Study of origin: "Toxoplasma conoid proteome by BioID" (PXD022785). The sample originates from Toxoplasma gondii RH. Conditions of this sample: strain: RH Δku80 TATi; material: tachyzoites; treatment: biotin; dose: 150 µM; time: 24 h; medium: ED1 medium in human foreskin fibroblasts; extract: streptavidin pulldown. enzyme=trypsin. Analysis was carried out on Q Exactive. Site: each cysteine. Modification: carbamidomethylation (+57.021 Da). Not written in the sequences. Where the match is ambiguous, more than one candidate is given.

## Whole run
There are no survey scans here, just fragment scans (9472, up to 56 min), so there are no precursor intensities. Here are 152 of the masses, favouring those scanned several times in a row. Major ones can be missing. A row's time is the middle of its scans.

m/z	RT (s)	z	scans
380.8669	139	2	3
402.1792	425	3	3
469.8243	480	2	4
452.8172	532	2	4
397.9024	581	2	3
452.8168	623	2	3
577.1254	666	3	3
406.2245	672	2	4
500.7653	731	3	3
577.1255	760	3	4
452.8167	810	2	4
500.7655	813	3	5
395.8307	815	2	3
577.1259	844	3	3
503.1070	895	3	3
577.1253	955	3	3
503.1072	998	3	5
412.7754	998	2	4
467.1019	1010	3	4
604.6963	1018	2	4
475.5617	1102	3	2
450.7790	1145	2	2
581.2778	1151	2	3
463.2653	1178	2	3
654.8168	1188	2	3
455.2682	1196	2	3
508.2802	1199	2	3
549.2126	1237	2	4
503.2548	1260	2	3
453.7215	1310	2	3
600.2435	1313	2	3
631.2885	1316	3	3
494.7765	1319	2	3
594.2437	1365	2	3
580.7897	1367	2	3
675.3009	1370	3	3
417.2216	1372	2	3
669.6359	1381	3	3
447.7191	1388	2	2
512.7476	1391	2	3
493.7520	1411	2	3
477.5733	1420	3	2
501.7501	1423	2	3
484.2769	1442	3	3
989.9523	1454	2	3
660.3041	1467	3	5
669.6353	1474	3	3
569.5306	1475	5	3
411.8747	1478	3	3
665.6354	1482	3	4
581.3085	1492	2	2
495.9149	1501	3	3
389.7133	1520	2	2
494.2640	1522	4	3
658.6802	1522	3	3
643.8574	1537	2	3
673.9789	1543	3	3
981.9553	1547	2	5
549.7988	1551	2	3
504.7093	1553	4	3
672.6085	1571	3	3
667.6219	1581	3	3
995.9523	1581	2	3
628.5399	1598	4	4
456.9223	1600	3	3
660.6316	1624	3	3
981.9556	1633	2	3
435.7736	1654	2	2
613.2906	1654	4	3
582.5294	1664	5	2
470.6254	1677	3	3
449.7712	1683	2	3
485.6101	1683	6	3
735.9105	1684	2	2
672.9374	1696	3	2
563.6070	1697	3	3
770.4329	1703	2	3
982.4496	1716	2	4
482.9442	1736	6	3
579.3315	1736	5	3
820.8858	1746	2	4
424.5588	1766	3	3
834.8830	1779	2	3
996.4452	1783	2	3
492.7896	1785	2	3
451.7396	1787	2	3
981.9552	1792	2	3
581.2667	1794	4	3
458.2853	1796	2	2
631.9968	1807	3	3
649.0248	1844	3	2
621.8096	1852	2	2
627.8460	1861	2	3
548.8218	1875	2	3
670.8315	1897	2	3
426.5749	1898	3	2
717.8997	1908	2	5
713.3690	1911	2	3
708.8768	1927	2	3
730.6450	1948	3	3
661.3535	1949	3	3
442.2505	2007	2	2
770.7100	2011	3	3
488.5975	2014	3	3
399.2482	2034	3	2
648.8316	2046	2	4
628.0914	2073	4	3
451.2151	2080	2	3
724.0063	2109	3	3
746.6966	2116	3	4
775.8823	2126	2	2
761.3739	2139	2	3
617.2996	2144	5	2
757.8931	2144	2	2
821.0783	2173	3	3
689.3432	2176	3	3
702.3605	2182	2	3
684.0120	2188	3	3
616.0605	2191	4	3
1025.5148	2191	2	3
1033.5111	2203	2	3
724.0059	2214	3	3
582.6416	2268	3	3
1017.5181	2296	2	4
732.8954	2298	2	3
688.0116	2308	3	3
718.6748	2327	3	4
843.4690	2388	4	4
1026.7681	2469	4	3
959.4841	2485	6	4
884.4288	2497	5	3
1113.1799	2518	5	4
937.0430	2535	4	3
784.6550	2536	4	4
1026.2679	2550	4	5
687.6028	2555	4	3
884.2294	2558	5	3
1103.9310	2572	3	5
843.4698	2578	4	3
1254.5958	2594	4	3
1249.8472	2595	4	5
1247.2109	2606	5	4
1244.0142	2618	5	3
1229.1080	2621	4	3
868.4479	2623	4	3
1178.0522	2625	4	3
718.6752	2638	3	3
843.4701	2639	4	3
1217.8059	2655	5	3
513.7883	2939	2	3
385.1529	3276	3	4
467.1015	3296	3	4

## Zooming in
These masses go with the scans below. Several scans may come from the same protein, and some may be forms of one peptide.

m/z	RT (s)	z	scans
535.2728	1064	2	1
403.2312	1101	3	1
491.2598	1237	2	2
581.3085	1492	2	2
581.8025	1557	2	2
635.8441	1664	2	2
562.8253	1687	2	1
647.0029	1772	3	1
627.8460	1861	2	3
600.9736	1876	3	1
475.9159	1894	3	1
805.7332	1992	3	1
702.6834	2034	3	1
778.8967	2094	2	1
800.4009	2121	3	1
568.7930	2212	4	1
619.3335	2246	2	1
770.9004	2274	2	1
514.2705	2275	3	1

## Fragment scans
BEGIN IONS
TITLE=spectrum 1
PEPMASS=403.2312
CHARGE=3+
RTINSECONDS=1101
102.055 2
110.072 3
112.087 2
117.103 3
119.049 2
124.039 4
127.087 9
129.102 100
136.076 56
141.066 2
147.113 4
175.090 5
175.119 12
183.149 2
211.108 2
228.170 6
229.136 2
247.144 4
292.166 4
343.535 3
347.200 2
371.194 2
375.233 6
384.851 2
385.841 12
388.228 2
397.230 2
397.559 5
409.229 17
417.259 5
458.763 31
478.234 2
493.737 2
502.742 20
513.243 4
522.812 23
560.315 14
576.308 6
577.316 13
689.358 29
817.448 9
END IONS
Hits:
1. YKVKEGQTVR - 0.99
From: pyruvate carboxylase (TGRH88_026910, A0A7J6K8Z0)
Matched peaks: y1 +R at 175.119, y3 +TV at 375.233, y5 +GQ at 560.315, y6 +E at 689.358, y7 +K at 817.448, y7^2 at 409.229, y8^2 +V at 458.763, y9^2 +K at 522.812, b2 +YK at 292.166, precursor-H2O^3 at 397.230, precursor-NH3^3 at 397.559, internal-KV at 228.170, imm(E) at 102.055, imm(R-NH3) at 112.087, imm(Y) at 136.076

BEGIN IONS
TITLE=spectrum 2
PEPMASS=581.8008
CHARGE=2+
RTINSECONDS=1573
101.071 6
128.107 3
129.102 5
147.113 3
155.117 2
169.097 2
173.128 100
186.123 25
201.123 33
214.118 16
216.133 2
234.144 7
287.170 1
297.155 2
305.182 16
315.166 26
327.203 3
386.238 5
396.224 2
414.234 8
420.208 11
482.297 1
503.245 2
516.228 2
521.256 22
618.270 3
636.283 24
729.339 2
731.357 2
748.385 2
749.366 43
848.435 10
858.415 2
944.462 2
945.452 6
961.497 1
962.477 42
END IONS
Hits:
1. TVNVIDTN[Deamidated]ASK - 0.99
From: pyruvate carboxylase (TGRH88_026910, A0A7J6K8Z0)
Matched peaks: y1 +K at 147.113, y2 +S at 234.144, y3 +A at 305.182, y4 +N[Deamidated] at 420.208, y5 +T at 521.256, y6 +D at 636.283, y7 +I at 749.366, y8 +V at 848.435, y9 +N at 962.477, b2 +TV at 201.123, b3 +N at 315.166, b4 +V at 414.234, b8 at 858.415, y1-H2O at 129.102, y2-H2O at 216.133, y5-H2O at 503.245, y6-H2O at 618.270, y7-H2O at 731.357, y9-H2O at 944.462, y9-NH3 at 945.452, b3-H2O at 297.155, b4-H2O at 396.224, a2 at 173.128, a3 at 287.170, a4 at 386.238, internal-VN-CO at 186.123, internal-VN at 214.118, internal-NVI at 327.203

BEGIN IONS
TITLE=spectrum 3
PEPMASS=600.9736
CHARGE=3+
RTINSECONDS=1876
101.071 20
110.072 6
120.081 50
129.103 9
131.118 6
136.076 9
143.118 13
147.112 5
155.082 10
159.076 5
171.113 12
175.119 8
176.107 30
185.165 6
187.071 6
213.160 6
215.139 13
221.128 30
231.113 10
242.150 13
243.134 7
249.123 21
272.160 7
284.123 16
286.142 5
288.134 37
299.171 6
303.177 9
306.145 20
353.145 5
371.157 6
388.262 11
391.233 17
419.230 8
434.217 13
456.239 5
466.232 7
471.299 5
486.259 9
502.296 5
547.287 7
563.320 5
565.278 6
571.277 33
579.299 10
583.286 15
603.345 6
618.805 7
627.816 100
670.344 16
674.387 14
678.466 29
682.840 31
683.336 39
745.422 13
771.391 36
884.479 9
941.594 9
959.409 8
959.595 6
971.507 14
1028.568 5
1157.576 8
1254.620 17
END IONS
Hits:
1. FTGLQPGESITVHMAGR - 0.99
From: pyruvate carboxylase (TGRH88_026910, A0A7J6K8Z0)
Matched peaks: y1 +R at 175.119, y3 +AG at 303.177, y4 +M at 434.217, y5 +H at 571.277, y5^2 at 286.142, y6 +V at 670.344, y7 +T at 771.391, y8 +I at 884.479, y9 +S at 971.507, y9^2 at 486.259, y11 +GE at 1157.576, y12 +P at 1254.620, y12^2 at 627.816, b2 +FT at 249.123, b3 +G at 306.145, b4 +L at 419.230, b5 +Q at 547.287, y12-H2O^2 at 618.805, y13-H2O^2 at 682.840, y13-NH3^2 at 683.336, b2-H2O at 231.113, b3-H2O at 288.134, a2 at 221.128, a4 at 391.233, internal-GL-CO at 143.118, internal-PG at 155.082, internal-TG at 159.076, internal-GL at 171.113, internal-GE at 187.071, internal-IT at 215.139, internal-LQ at 242.150, internal-TGL at 272.160, internal-PGE at 284.123, internal-GLQ at 299.171, internal-PGES at 371.157, imm(Q) at 101.071, imm(H) at 110.072, imm(F) at 120.081

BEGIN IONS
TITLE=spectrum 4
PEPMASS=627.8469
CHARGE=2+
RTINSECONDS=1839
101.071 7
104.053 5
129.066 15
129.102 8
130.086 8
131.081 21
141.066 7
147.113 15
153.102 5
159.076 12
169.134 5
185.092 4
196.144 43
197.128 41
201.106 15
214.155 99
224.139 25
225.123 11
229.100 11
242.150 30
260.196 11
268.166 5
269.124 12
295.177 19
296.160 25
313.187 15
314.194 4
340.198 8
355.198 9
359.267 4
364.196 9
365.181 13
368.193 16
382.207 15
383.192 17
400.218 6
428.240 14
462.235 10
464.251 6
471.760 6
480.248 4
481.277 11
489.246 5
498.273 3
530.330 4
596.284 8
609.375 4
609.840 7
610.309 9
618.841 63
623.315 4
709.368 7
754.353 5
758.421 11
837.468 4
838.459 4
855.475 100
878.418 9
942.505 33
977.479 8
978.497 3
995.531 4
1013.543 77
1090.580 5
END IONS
Hits:
1. QIASPMPGNVLK - 0.99
From: pyruvate carboxylase (TGRH88_026910, A0A7J6K8Z0)
Matched peaks: y1 +K at 147.113, y2 +L at 260.196, y3 +V at 359.267, y5 +GN at 530.330, y6^2 +P at 314.194, y7 +M at 758.421, y8 +P at 855.475, y8^2 at 428.240, y9 +S at 942.505, y9^2 at 471.760, y10 +A at 1013.543, b2 +QI at 242.150, b3 +A at 313.187, b4 +S at 400.218, y1-H2O at 129.102, y1-NH3 at 130.086, y10-H2O at 995.531, y10-H2O^2 at 498.273, b2-H2O at 224.139, b2-NH3 at 225.123, b3-H2O at 295.177, b3-NH3 at 296.160, b4-H2O at 382.207, b4-NH3 at 383.192, b5-NH3 at 480.248, b9-H2O at 878.418, b10-H2O at 977.479, b11-H2O at 1090.580, a1 at 101.071, a2 at 214.155, precursor-H2O^2 at 618.841, internal-AS-CO at 131.081, internal-AS-H2O at 141.066, internal-AS at 159.076, internal-SP at 185.092, internal-PM-CO at 201.106, internal-PM at 229.100, internal-PGN at 269.124, internal-PGNV at 368.193, internal-PGNVL at 481.277, internal-PMPGNV at 596.284, imm(M) at 104.053

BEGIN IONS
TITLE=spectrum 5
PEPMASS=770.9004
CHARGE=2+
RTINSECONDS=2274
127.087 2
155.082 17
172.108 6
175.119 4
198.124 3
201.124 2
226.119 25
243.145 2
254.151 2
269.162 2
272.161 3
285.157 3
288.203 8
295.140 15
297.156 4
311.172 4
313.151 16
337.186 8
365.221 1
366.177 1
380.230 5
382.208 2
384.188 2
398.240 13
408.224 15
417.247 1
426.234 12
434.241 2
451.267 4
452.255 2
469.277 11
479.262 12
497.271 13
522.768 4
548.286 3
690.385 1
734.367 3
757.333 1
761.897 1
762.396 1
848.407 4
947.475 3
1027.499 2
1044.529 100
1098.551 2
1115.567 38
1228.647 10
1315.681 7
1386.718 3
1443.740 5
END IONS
Hits:
1. PGASLAPVNWMEIR - 0.99
From: pyruvate carboxylase (TGRH88_026910, A0A7J6K8Z0)
Matched peaks: y1 +R at 175.119, y2 +I at 288.203, y3 +E at 417.247, y4 +M at 548.286, y5 +W at 734.367, y6 +N at 848.407, y7 +V at 947.475, y8 +P at 1044.529, y8^2 at 522.768, y9 +A at 1115.567, y10 +L at 1228.647, y11 +S at 1315.681, y12 +A at 1386.718, y13 +G at 1443.740, b2 +PG at 155.082, b3 +A at 226.119, b4 +S at 313.151, b5 +L at 426.234, b6 +A at 497.271, y8-NH3 at 1027.499, b4-H2O at 295.140, b5-H2O at 408.224, b6-H2O at 479.262, a2 at 127.087, a3 at 198.124, a4 at 285.157, a5 at 398.240, a6 at 469.277, precursor-H2O^2 at 761.897, internal-SL at 201.124, internal-ASL-H2O at 254.151, internal-ASL at 272.161, internal-PVN at 311.172, internal-APVN at 382.208, internal-PVNWME at 757.333, precursor-H2O^2 13C at 762.396

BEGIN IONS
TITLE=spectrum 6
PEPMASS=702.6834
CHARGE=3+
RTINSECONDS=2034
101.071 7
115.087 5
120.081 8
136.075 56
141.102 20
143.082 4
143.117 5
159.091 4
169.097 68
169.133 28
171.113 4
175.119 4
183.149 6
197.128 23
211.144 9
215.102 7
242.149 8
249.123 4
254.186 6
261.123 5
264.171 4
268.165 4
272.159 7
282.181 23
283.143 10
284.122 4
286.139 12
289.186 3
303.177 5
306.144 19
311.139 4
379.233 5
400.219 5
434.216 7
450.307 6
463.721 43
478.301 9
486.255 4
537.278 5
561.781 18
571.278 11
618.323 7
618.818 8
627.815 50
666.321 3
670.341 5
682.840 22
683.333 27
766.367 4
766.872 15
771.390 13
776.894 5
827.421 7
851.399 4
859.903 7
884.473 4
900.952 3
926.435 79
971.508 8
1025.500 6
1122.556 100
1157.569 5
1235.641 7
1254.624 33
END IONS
Against scan 3, the neutral mass is about 305.13 Da heavier. Recurring here: scan 3's y6, y7, y8, y9, y9^2, y11, y12 and y12^2.
Hits:
1. AAYFTGLQPGESITVHMAGR - 0.99
From: pyruvate carboxylase (TGRH88_026910, A0A7J6K8Z0)
Matched peaks: y1 +R at 175.119, y3 +AG at 303.177, y4 +M at 434.216, y5 +H at 571.278, y5^2 at 286.139, y6 +V at 670.341, y7 +T at 771.390, y8 +I at 884.473, y9 +S at 971.508, y9^2 at 486.255, y11 +GE at 1157.569, y12 +P at 1254.624, y12^2 at 627.815, y15^2 +GLQ at 776.894, y16^2 +T at 827.421, y17^2 +F at 900.952, b2 +AA at 143.082, b3 +Y at 306.144, y13-H2O^2 at 682.840, y13-NH3^2 at 683.333, a2 at 115.087, internal-TGL at 272.159, internal-PGE at 284.122, internal-TGLQ at 400.219, imm(Q) at 101.071, imm(F) at 120.081, imm(Y) at 136.075

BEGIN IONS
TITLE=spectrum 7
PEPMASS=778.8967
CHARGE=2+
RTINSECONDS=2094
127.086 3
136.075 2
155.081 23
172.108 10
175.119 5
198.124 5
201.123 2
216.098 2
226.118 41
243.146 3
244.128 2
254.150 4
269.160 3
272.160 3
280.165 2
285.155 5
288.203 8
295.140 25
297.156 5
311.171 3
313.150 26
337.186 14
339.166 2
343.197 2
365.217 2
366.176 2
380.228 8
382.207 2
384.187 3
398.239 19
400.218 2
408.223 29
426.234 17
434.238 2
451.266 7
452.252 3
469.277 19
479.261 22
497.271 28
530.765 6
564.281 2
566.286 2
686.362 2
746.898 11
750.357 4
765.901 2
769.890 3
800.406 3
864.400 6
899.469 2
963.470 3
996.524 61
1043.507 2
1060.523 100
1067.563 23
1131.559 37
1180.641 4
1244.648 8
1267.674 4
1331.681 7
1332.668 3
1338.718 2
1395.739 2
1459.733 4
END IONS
Compared with scan 5, the neutral mass is about 15.99 Da heavier. Recurring here: that scan's b2, b3, b4, b5, b6, y1 and y2. Moved by the same mass: scan 5's y4 to 564.281, y5 to 750.357, y6 to 864.400, y7 to 963.470, y8 to 1060.523.
Hits:
1. PGASLAPVNWM[Oxidation]EIR - 0.98
From: pyruvate carboxylase (TGRH88_026910, A0A7J6K8Z0)
Matched peaks: y1 +R at 175.119, y2 +I at 288.203, y4 +M[Oxidation]E at 564.281, y5 +W at 750.357, y6 +N at 864.400, y7 +V at 963.470, y8 +P at 1060.523, y8^2 at 530.765, y9 +A at 1131.559, y9^2 at 566.286, y10 +L at 1244.648, y11 +S at 1331.681, y13 +GA at 1459.733, b2 +PG at 155.081, b3 +A at 226.118, b4 +S at 313.150, b5 +L at 426.234, b6 +A at 497.271, y3-NH3 at 400.218, y5-CH4SO at 686.362, y6-CH4SO at 800.406, y7-CH4SO at 899.469, y8-CH4SO at 996.524, y9-CH4SO at 1067.563, y10-CH4SO at 1180.641, y11-CH4SO at 1267.674, y12-CH4SO at 1338.718, y13-CH4SO at 1395.739, b4-H2O at 295.140, b5-H2O at 408.223, b6-H2O at 479.261, a2 at 127.086, a3 at 198.124, a4 at 285.155, a5 at 398.239, a6 at 469.277, precursor-CH4SO^2 at 746.898, precursor-H2O^2 at 769.890, internal-SL at 201.123, internal-GAS at 216.098, internal-ASL-H2O at 254.150, internal-ASL at 272.160, internal-PVN at 311.171, internal-ASLA at 343.197, internal-APVN at 382.207

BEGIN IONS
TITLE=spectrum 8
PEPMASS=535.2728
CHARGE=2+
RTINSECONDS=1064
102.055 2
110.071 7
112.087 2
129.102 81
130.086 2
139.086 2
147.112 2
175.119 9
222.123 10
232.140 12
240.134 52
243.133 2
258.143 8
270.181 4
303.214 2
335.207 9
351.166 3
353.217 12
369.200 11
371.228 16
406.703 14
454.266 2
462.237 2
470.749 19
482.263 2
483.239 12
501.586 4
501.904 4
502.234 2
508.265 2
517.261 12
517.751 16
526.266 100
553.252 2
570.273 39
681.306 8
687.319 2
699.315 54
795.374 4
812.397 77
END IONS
Hits:
1. EKLESNHGR - 0.99
From: pyruvate carboxylase (TGRH88_026910, A0A7J6K8Z0)
Matched peaks: y1 +R at 175.119, y2 +G at 232.140, y3 +H at 369.200, y4 +N at 483.239, y5 +S at 570.273, y6 +E at 699.315, y7 +L at 812.397, y7^2 at 406.703, y8^2 +K at 470.749, b2 +EK at 258.143, b3 +L at 371.228, y6-H2O at 681.306, y7-NH3 at 795.374, y8-NH3^2 at 462.237, b2-H2O at 240.134, b3-H2O at 353.217, b4-H2O at 482.263, a1 at 102.055, precursor-H2O^2 at 526.266, internal-LE at 243.133, imm(H) at 110.071, imm(R-NH3) at 112.087

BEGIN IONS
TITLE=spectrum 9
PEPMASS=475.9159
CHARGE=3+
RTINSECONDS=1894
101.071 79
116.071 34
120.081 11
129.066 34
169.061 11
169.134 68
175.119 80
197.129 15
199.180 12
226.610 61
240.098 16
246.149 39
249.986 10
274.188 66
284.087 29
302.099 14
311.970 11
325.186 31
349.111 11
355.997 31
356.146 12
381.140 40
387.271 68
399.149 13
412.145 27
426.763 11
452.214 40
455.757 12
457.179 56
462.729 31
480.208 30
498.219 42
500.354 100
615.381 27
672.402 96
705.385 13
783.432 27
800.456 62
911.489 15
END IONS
Hits:
1. EGDPVQQGDLLVR - 0.99
From: pyruvate carboxylase (TGRH88_026910, A0A7J6K8Z0)
Matched peaks: y1 +R at 175.119, y2 +V at 274.188, y3 +L at 387.271, y4 +L at 500.354, y5 +D at 615.381, y6 +G at 672.402, y7 +Q at 800.456, b3 +EGD at 302.099, b4 +P at 399.149, b5 +V at 498.219, y7-NH3 at 783.432, y8-NH3 at 911.489, y8-H2O^2 at 455.757, b2-H2O at 169.061, b3-H2O at 284.087, b4-H2O at 381.140, b5-H2O at 480.208, internal-PV-CO at 169.134, internal-PV at 197.129, internal-PVQ at 325.186, imm(Q) at 101.071

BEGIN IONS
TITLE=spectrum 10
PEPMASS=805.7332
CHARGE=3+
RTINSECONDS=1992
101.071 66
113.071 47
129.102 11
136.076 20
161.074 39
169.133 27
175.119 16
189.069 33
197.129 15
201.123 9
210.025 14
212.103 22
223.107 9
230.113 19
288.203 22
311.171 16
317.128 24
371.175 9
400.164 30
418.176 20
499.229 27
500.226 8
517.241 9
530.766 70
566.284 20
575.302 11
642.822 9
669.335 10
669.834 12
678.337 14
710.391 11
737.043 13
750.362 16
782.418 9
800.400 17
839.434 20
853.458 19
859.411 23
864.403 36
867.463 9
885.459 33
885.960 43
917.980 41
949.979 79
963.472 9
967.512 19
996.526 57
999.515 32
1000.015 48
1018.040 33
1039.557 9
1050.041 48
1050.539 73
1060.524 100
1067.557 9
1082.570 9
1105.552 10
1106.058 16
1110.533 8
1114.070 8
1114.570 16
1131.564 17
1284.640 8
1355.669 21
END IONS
Against scan 7, this peptide measures about 858.40 Da heavier. Recurring here: scan 7's y2, y5, y6, y7, y8, y8^2, y9 and y9^2. Moved by the same mass: that scan's b5 to 1284.640 (b13 here), b6 to 1355.669 (b14 here).
Hits:
1. GMQTVEGRPGASLAPVNWM[Oxidation]EIR - 0.95
From: pyruvate carboxylase (TGRH88_026910, A0A7J6K8Z0)
Matched peaks: y1 +R at 175.119, y2 +I at 288.203, y5 +WM[Oxidation]E at 750.362, y6 +N at 864.403, y7 +V at 963.472, y8 +P at 1060.524, y8^2 at 530.766, y9 +A at 1131.564, y9^2 at 566.284, y16^2 at 885.459, y17^2 +E at 949.979, y18^2 +V at 999.515, y19^2 +T at 1050.041, y20^2 +Q at 1114.070, b2 +GM at 189.069, b3 +Q at 317.128, b4 +T at 418.176, b5 +V at 517.241, b8 +EGR at 859.411, b13 at 1284.640, b13^2 at 642.822, b14 +A at 1355.669, b14^2 at 678.337, y6-CH4SO at 800.400, y8-CH4SO at 996.526, y9-CH4SO at 1067.557, y16-CH4SO^2 at 853.458, y17-CH4SO^2 at 917.980, y18-CH4SO^2 at 967.512, y19-CH4SO^2 at 1018.040, y20-NH3^2 at 1105.552, b4-H2O at 400.164, b5-H2O at 499.229, b14-H2O^2 at 669.335, b14-NH3^2 at 669.834, a2 at 161.074, internal-PV-CO at 169.133, internal-PV at 197.129, internal-TV at 201.123, internal-QT-H2O at 212.103, internal-QT at 230.113, internal-PVN at 311.171, imm(Q) at 101.071, y16^2 13C at 885.960, y18^2 13C at 1000.015, y19^2 13C at 1050.539, y20-NH3^2 13C at 1106.058, y20^2 13C at 1114.570

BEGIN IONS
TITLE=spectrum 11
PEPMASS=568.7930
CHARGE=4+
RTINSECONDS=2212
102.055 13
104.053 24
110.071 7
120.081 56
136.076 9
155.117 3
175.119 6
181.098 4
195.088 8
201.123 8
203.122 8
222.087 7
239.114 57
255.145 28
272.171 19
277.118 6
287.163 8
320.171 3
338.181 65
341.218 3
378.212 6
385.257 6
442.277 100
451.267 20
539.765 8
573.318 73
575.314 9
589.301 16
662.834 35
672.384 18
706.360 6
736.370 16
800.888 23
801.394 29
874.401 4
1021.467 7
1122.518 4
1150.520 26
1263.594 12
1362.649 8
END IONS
Hits:
1. THVLPDGSRDVFFEVMGLPR - 0.99
From: pyruvate carboxylase (TGRH88_026910, A0A7J6K8Z0)
Matched peaks: y1 +R at 175.119, y2 +P at 272.171, y3 +L at 385.257, y4 +G at 442.277, y5 +M at 573.318, y5^2 at 287.163, y6 +V at 672.384, b2 +TH at 239.114, b3 +V at 338.181, b4 +L at 451.267, b10^2 at 539.765, b11^2 +V at 589.301, b12^2 +F at 662.834, b13^2 +F at 736.370, b14^2 +E at 800.888, y2-NH3 at 255.145, b3-H2O at 320.171, internal-FE at 277.118, imm(E) at 102.055, imm(M) at 104.053, imm(H) at 110.071, imm(F) at 120.081, b14^2 13C at 801.394

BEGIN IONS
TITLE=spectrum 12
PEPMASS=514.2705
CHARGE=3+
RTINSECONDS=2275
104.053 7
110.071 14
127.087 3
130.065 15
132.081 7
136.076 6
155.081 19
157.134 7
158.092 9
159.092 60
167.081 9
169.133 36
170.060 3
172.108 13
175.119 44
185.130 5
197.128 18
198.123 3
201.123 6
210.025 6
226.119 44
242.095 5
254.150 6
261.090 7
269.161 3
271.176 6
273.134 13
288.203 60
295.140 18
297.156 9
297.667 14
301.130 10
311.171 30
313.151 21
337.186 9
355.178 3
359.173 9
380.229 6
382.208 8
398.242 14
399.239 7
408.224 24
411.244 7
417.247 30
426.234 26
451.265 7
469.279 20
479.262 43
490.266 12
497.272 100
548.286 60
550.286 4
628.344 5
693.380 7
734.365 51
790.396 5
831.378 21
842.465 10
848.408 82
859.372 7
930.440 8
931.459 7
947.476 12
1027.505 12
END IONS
Same neutral mass as scan 5, in a different charge state and at about the same time. Shared peaks include scan 5's b6, y1, y2, y3, y4, y5, y6 and y7.
Hits:
1. PGASLAPVNWMEIR - 0.99
From: pyruvate carboxylase (TGRH88_026910, A0A7J6K8Z0)
Matched peaks: y1 +R at 175.119, y2 +I at 288.203, y3 +E at 417.247, y4 +M at 548.286, y5 +W at 734.365, y6 +N at 848.408, y7 +V at 947.476, b2 +PG at 155.081, b3 +A at 226.119, b4 +S at 313.151, b5 +L at 426.234, b6 +A at 497.272, y1-NH3 at 158.092, y2-NH3 at 271.176, y3-H2O at 399.239, y5-NH3^2 at 359.173, y6-NH3 at 831.378, y8-NH3 at 1027.505, b4-H2O at 295.140, b5-H2O at 408.224, b6-H2O at 479.262, a2 at 127.087, a3 at 198.123, a5 at 398.242, a6 at 469.279, internal-LA-CO at 157.134, internal-PV-CO at 169.133, internal-LA at 185.130, internal-PV at 197.128, internal-SL at 201.123, internal-ME at 261.090, internal-NW-CO at 273.134, internal-NW at 301.130, internal-PVN at 311.171, internal-APVN at 382.208, imm(M) at 104.053, imm(W) at 159.092

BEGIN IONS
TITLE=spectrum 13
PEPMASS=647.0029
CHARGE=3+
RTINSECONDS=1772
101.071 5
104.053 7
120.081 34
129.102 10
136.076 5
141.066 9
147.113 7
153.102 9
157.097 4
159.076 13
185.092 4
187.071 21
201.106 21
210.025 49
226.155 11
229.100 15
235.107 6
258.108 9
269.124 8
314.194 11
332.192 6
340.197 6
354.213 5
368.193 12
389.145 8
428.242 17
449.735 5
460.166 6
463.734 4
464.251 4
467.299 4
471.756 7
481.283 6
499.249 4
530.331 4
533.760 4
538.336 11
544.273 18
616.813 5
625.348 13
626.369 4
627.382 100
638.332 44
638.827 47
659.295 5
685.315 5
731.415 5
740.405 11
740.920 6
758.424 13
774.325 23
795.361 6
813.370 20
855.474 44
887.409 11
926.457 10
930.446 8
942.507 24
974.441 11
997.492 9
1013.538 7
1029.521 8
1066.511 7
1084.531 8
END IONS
Against scan 4, the neutral mass is about 684.31 Da heavier. Recurring here: scan 4's y5, y6^2, y7, y8, y8^2, y9, y9^2 and y10. Shifted by that mass: that scan's b2 to 926.457 (b9 here), b3 to 997.492 (b10 here), b4 to 1084.531 (b11 here).
Hits:
1. ADASDPKQIASPMPGNVLK - 0.99
From: pyruvate carboxylase (TGRH88_026910, A0A7J6K8Z0)
Matched peaks: y1 +K at 147.113, y5 at 530.331, y6 +P at 627.382, y6^2 at 314.194, y7 +M at 758.424, y8 +P at 855.474, y8^2 at 428.242, y9 +S at 942.507, y9^2 at 471.756, y10 +A at 1013.538, b2 +AD at 187.071, b3 +A at 258.108, b5 +SD at 460.166, b7 +PK at 685.315, b8 +Q at 813.370, b9 +I at 926.457, b9^2 at 463.734, b10 +A at 997.492, b10^2 at 499.249, b11 +S at 1084.531, y1-H2O at 129.102, y14-H2O^2 at 731.415, b8-H2O at 795.361, b11-H2O at 1066.511, b11-H2O^2 at 533.760, a2 at 159.076, internal-SP-CO at 157.097, internal-SP at 185.092, internal-PM-CO at 201.106, internal-PK at 226.155, internal-PM at 229.100, internal-PGN at 269.124, internal-PKQ at 354.213, internal-PGNV at 368.193, internal-PKQI at 467.299, internal-PKQIA at 538.336, imm(Q) at 101.071, imm(M) at 104.053

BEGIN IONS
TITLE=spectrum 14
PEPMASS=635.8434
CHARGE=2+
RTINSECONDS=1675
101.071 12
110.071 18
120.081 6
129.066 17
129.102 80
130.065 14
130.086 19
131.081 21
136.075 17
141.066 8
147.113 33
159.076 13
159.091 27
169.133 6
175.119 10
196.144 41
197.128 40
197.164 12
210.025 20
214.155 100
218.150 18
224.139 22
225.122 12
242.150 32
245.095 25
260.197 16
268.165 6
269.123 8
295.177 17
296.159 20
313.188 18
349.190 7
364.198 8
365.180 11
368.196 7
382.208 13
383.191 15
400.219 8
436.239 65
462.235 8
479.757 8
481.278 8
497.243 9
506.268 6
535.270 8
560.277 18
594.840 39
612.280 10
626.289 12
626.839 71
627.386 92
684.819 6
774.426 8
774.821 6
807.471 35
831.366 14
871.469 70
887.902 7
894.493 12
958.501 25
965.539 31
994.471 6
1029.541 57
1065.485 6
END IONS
Compared with scan 4, the neutral mass is about 15.99 Da heavier. Shared peaks include scan 4's b2, b3, b4, y1 and y2. Moved by the same mass, divided by the ion's charge: that scan's y8 to 871.469, y8^2 to 436.239, y9 to 958.501, y9^2 to 479.757, y10 to 1029.541.
Hits:
1. QIASPM[Oxidation]PGNVLK - 0.99
From: pyruvate carboxylase (TGRH88_026910, A0A7J6K8Z0)
Matched peaks: y1 +K at 147.113, y2 +L at 260.197, y6 at 627.386, y8 +PM[Oxidation] at 871.469, y8^2 at 436.239, y9 +S at 958.501, y9^2 at 479.757, y10 +A at 1029.541, b2 +QI at 242.150, b3 +A at 313.188, b4 +S at 400.219, y1-H2O at 129.102, y1-NH3 at 130.086, y8-CH4SO at 807.471, y10-CH4SO at 965.539, y10-H2O^2 at 506.268, b2-H2O at 224.139, b2-NH3 at 225.122, b3-H2O at 295.177, b3-NH3 at 296.159, b4-H2O at 382.208, b4-NH3 at 383.191, b10-NH3 at 994.471, a1 at 101.071, a2 at 214.155, precursor-H2O^2 at 626.839, internal-AS-CO at 131.081, internal-AS-H2O at 141.066, internal-AS at 159.076, internal-PM[Oxidation] at 245.095, internal-PGN at 269.123, internal-PGNV at 368.196, internal-PGNVL at 481.278, internal-PM[Oxidation]PGNV at 612.280

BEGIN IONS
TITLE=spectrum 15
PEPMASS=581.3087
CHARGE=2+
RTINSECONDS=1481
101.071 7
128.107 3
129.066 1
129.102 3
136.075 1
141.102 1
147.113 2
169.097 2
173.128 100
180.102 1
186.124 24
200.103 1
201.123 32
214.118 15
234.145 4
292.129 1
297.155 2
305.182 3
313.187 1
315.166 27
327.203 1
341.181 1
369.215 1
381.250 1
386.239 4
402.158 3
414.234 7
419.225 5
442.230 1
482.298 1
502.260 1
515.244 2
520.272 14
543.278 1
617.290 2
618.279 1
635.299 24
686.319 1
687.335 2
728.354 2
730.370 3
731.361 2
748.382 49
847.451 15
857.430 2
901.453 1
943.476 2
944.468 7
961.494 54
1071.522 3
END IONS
Compared with scan 2, this peptide measures about 0.98 Da lighter. Recurring here: scan 2's b2, b3, b4, y1, y2 and y3. Moved by the same mass: scan 2's b8 to 857.430, y4 to 419.225, y5 to 520.272, y6 to 635.299, y7 to 748.382.
Hits:
1. TVNVIDTNASK - 0.99
From: pyruvate carboxylase (TGRH88_026910, A0A7J6K8Z0)
Matched peaks: y1 +K at 147.113, y2 +S at 234.145, y3 +A at 305.182, y4 +N at 419.225, y5 +T at 520.272, y6 +D at 635.299, y7 +I at 748.382, y8 +V at 847.451, y9 +N at 961.494, b2 +TV at 201.123, b3 +N at 315.166, b4 +V at 414.234, b8 at 857.430, y1-H2O at 129.102, y5-H2O at 502.260, y6-H2O at 617.290, y7-H2O at 730.370, y7-NH3 at 731.361, y9-H2O at 943.476, y9-NH3 at 944.468, b3-H2O at 297.155, a2 at 173.128, a4 at 386.239, internal-VN-CO at 186.124, internal-VN at 214.118, internal-VNV at 313.187, internal-NVI at 327.203, internal-DTNA at 402.158, internal-NVID at 442.230

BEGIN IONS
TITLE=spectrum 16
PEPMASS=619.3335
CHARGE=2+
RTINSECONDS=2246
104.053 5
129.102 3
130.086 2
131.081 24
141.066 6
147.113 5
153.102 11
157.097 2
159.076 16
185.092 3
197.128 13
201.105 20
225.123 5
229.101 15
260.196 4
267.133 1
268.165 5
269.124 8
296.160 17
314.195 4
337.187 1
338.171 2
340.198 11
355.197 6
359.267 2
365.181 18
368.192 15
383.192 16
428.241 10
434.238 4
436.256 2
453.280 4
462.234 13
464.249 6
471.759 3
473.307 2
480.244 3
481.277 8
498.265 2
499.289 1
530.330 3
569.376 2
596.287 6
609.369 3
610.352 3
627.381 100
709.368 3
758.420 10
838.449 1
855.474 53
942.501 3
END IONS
Compared with scan 4, this peptide measures about 17.03 Da lighter. Recurring here: scan 4's y3, y5, y6^2, y7, y8, y8^2, y9 and y9^2. Shifted by that mass: that scan's b2 to 225.123, b3 to 296.160, b4 to 383.192.
Hits:
1. [Gln->pyro-Glu]-QIASPMPGNVLK - 0.99
From: pyruvate carboxylase (TGRH88_026910, A0A7J6K8Z0)
Matched peaks: y1 +K at 147.113, y2 +L at 260.196, y3 +V at 359.267, y4 +N at 473.307, y5 +G at 530.330, y6 +P at 627.381, y6^2 at 314.195, y7 +M at 758.420, y8 +P at 855.474, y8^2 at 428.241, y9 +S at 942.501, y9^2 at 471.759, b2 +[Gln->pyro-Glu]-QI at 225.123, b3 +A at 296.160, b4 +S at 383.192, b5 +P at 480.244, y1-H2O at 129.102, y1-NH3 at 130.086, y6-NH3 at 610.352, y8-NH3 at 838.449, y10-H2O^2 at 498.265, b4-H2O at 365.181, b5-H2O at 462.234, a2 at 197.128, a3 at 268.165, a4 at 355.197, internal-AS-CO at 131.081, internal-AS-H2O at 141.066, internal-SP-CO at 157.097, internal-AS at 159.076, internal-SP at 185.092, internal-PM-CO at 201.105, internal-PM at 229.101, internal-PGN at 269.124, internal-PGNV at 368.192, internal-PGNVL at 481.277, internal-PMPGNV at 596.287, imm(M) at 104.053

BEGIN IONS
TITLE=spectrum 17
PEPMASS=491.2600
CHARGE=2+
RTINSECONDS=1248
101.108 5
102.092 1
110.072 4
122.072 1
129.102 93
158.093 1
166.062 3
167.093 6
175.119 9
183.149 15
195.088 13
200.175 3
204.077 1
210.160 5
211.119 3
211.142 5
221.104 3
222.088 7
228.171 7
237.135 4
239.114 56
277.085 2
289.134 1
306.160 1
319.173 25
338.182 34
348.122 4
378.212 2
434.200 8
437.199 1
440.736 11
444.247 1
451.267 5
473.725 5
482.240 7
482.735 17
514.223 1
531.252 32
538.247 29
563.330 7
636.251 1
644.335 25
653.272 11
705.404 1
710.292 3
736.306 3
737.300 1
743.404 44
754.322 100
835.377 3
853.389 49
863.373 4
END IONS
Against scan 11, this peptide measures about 1290.64 Da lighter. Shared peaks include scan 11's b2, b3, b4 and y1.
Hits:
1. THVLPDGSR - 0.99
From: pyruvate carboxylase (TGRH88_026910, A0A7J6K8Z0)
Matched peaks: y1 +R at 175.119, y3 +GS at 319.173, y4 +D at 434.200, y5 +P at 531.252, y6 +L at 644.335, y7 +V at 743.404, y8^2 +H at 440.736, b2 +TH at 239.114, b3 +V at 338.182, b4 +L at 451.267, y1-NH3 at 158.093, y5-NH3 at 514.223, b2-H2O at 221.104, a2 at 211.119, imm(H) at 110.072
Likely interfering peptide: KVTDTMMR, 2+, precursor 491.25. Ions: b2 at 228.171, y2 at 306.160, y3 at 437.199, b4 at 444.247, y4 at 538.247, y5 at 653.272, y6 at 754.322, y7 at 853.389

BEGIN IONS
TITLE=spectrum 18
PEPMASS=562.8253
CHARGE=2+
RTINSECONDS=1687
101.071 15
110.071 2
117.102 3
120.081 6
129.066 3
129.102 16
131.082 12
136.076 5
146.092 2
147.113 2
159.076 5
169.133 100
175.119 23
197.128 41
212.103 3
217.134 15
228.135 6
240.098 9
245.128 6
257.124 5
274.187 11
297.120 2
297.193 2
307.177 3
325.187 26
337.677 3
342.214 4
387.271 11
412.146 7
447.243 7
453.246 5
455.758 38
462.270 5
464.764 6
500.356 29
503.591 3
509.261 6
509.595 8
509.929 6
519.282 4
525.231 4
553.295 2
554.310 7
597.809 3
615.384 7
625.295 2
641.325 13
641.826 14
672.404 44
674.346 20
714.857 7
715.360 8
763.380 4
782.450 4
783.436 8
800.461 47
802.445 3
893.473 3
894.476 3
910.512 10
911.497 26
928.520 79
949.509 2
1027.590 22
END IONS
Against scan 9, this peptide measures about 301.09 Da lighter. Shared peaks include scan 9's y1, y2, y3, y4, y5, y6 and y7. Shifted by that mass: scan 9's b5 to 197.128 (b2 here).
Hits:
1. PVQQGDLLVR - 0.99
From: pyruvate carboxylase (TGRH88_026910, A0A7J6K8Z0)
Matched peaks: y1 +R at 175.119, y2 +V at 274.187, y3 +L at 387.271, y4 +L at 500.356, y5 +D at 615.384, y6 +G at 672.404, y7 +Q at 800.461, y8 +Q at 928.520, y8^2 at 464.764, y9 +V at 1027.590, b2 +PV at 197.128, b3 +Q at 325.187, b4 +Q at 453.246, b6 +GD at 625.295, y7-H2O at 782.450, y7-NH3 at 783.436, y8-H2O at 910.512, y8-NH3 at 911.497, y8-H2O^2 at 455.758, b3-H2O at 307.177, a2 at 169.133, a3 at 297.193, precursor-NH3^2 at 554.310, internal-VQ at 228.135, internal-QQ at 257.124, imm(Q) at 101.071

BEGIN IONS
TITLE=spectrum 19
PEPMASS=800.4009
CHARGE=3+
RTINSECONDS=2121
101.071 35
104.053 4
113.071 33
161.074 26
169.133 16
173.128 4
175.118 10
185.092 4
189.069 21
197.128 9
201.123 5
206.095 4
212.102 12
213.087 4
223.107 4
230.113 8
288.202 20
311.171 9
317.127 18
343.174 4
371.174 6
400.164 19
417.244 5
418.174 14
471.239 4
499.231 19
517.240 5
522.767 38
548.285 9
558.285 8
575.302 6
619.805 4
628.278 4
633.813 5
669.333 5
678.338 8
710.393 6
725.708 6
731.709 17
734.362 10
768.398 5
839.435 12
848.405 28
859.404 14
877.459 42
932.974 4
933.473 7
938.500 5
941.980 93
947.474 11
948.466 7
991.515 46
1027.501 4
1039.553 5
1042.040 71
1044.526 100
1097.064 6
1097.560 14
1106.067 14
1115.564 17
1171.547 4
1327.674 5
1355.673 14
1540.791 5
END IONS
Relative to scan 10, this peptide measures about 16.00 Da lighter. The peaks in common include scan 10's b3, b4, b5, b8, b14, b14^2, y1 and y2. Moved by the same mass, divided by the ion's charge: scan 10's y5 to 734.362, y6 to 848.405, y7 to 947.474, y8 to 1044.526, y8^2 to 522.767.
Hits:
1. GMQTVEGRPGASLAPVNWMEIR - 0.99
From: pyruvate carboxylase (TGRH88_026910, A0A7J6K8Z0)
Matched peaks: y1 +R at 175.118, y2 +I at 288.202, y3 +E at 417.244, y4 +M at 548.285, y5 +W at 734.362, y6 +N at 848.405, y7 +V at 947.474, y8 +P at 1044.526, y8^2 at 522.767, y9 +A at 1115.564, y9^2 at 558.285, y14 at 1540.791, y16^2 +GR at 877.459, y17^2 +E at 941.980, y18^2 +V at 991.515, y19^2 +T at 1042.040, y20^2 +Q at 1106.067, b2 +GM at 189.069, b3 +Q at 317.127, b4 +T at 418.174, b5 +V at 517.240, b8 +EGR at 859.404, b12 at 1171.547, b14 +LA at 1355.673, b14^2 at 678.338, y8-NH3 at 1027.501, y9-H2O at 1097.560, y17-H2O^2 at 932.974, y17-NH3^2 at 933.473, y20-H2O^2 at 1097.064, b4-H2O at 400.164, b5-H2O at 499.231, b6-H2O at 628.278, b13-H2O^2 at 633.813, b14-H2O^2 at 669.333, a2 at 161.074, a14 at 1327.674, internal-PV-CO at 169.133, internal-TV-CO at 173.128, internal-PV at 197.128, internal-TV at 201.123, internal-QT-H2O at 212.102, internal-QT at 230.113, internal-PVN at 311.171, internal-EGR at 343.174, imm(Q) at 101.071, imm(M) at 104.053

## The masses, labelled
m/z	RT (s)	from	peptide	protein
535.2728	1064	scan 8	EKLESNHGR	pyruvate carboxylase (A0A7J6K8Z0)
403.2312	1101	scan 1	YKVKEGQTVR	pyruvate carboxylase (A0A7J6K8Z0)
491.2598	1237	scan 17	THVLPDGSR	pyruvate carboxylase (A0A7J6K8Z0)
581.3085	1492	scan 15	TVNVIDTNASK	pyruvate carboxylase (A0A7J6K8Z0)
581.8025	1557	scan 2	TVNVIDTN[Deamidated]ASK	pyruvate carboxylase (A0A7J6K8Z0)
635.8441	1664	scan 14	QIASPM[Oxidation]PGNVLK	pyruvate carboxylase (A0A7J6K8Z0)
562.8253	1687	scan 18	PVQQGDLLVR	pyruvate carboxylase (A0A7J6K8Z0)
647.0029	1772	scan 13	ADASDPKQIASPMPGNVLK	pyruvate carboxylase (A0A7J6K8Z0)
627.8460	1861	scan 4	QIASPMPGNVLK	pyruvate carboxylase (A0A7J6K8Z0)
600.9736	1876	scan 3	FTGLQPGESITVHMAGR	pyruvate carboxylase (A0A7J6K8Z0)
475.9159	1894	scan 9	EGDPVQQGDLLVR	pyruvate carboxylase (A0A7J6K8Z0)
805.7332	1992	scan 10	GMQTVEGRPGASLAPVNWM[Oxidation]EIR	pyruvate carboxylase (A0A7J6K8Z0)
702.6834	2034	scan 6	AAYFTGLQPGESITVHMAGR	pyruvate carboxylase (A0A7J6K8Z0)
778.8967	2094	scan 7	PGASLAPVNWM[Oxidation]EIR	pyruvate carboxylase (A0A7J6K8Z0)
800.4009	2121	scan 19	GMQTVEGRPGASLAPVNWMEIR	pyruvate carboxylase (A0A7J6K8Z0)
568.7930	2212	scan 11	THVLPDGSRDVFFEVMGLPR	pyruvate carboxylase (A0A7J6K8Z0)
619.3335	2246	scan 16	[Gln->pyro-Glu]-QIASPMPGNVLK	pyruvate carboxylase (A0A7J6K8Z0)
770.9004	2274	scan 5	PGASLAPVNWMEIR	pyruvate carboxylase (A0A7J6K8Z0)
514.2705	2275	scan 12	PGASLAPVNWMEIR	pyruvate carboxylase (A0A7J6K8Z0)

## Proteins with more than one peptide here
- Scans 1, 2, 3, 4, 5, 6, 7, 8, 9, 10, 11, 12, 13, 14, 15, 16, 17, 18 and 19: 13 peptides of pyruvate carboxylase (TGRH88_026910, A0A7J6K8Z0). These scans cover residues 1184-1214, 1250-1269, 1279-1309, 1317-1345 and 1377-1389 of its 1391 residues.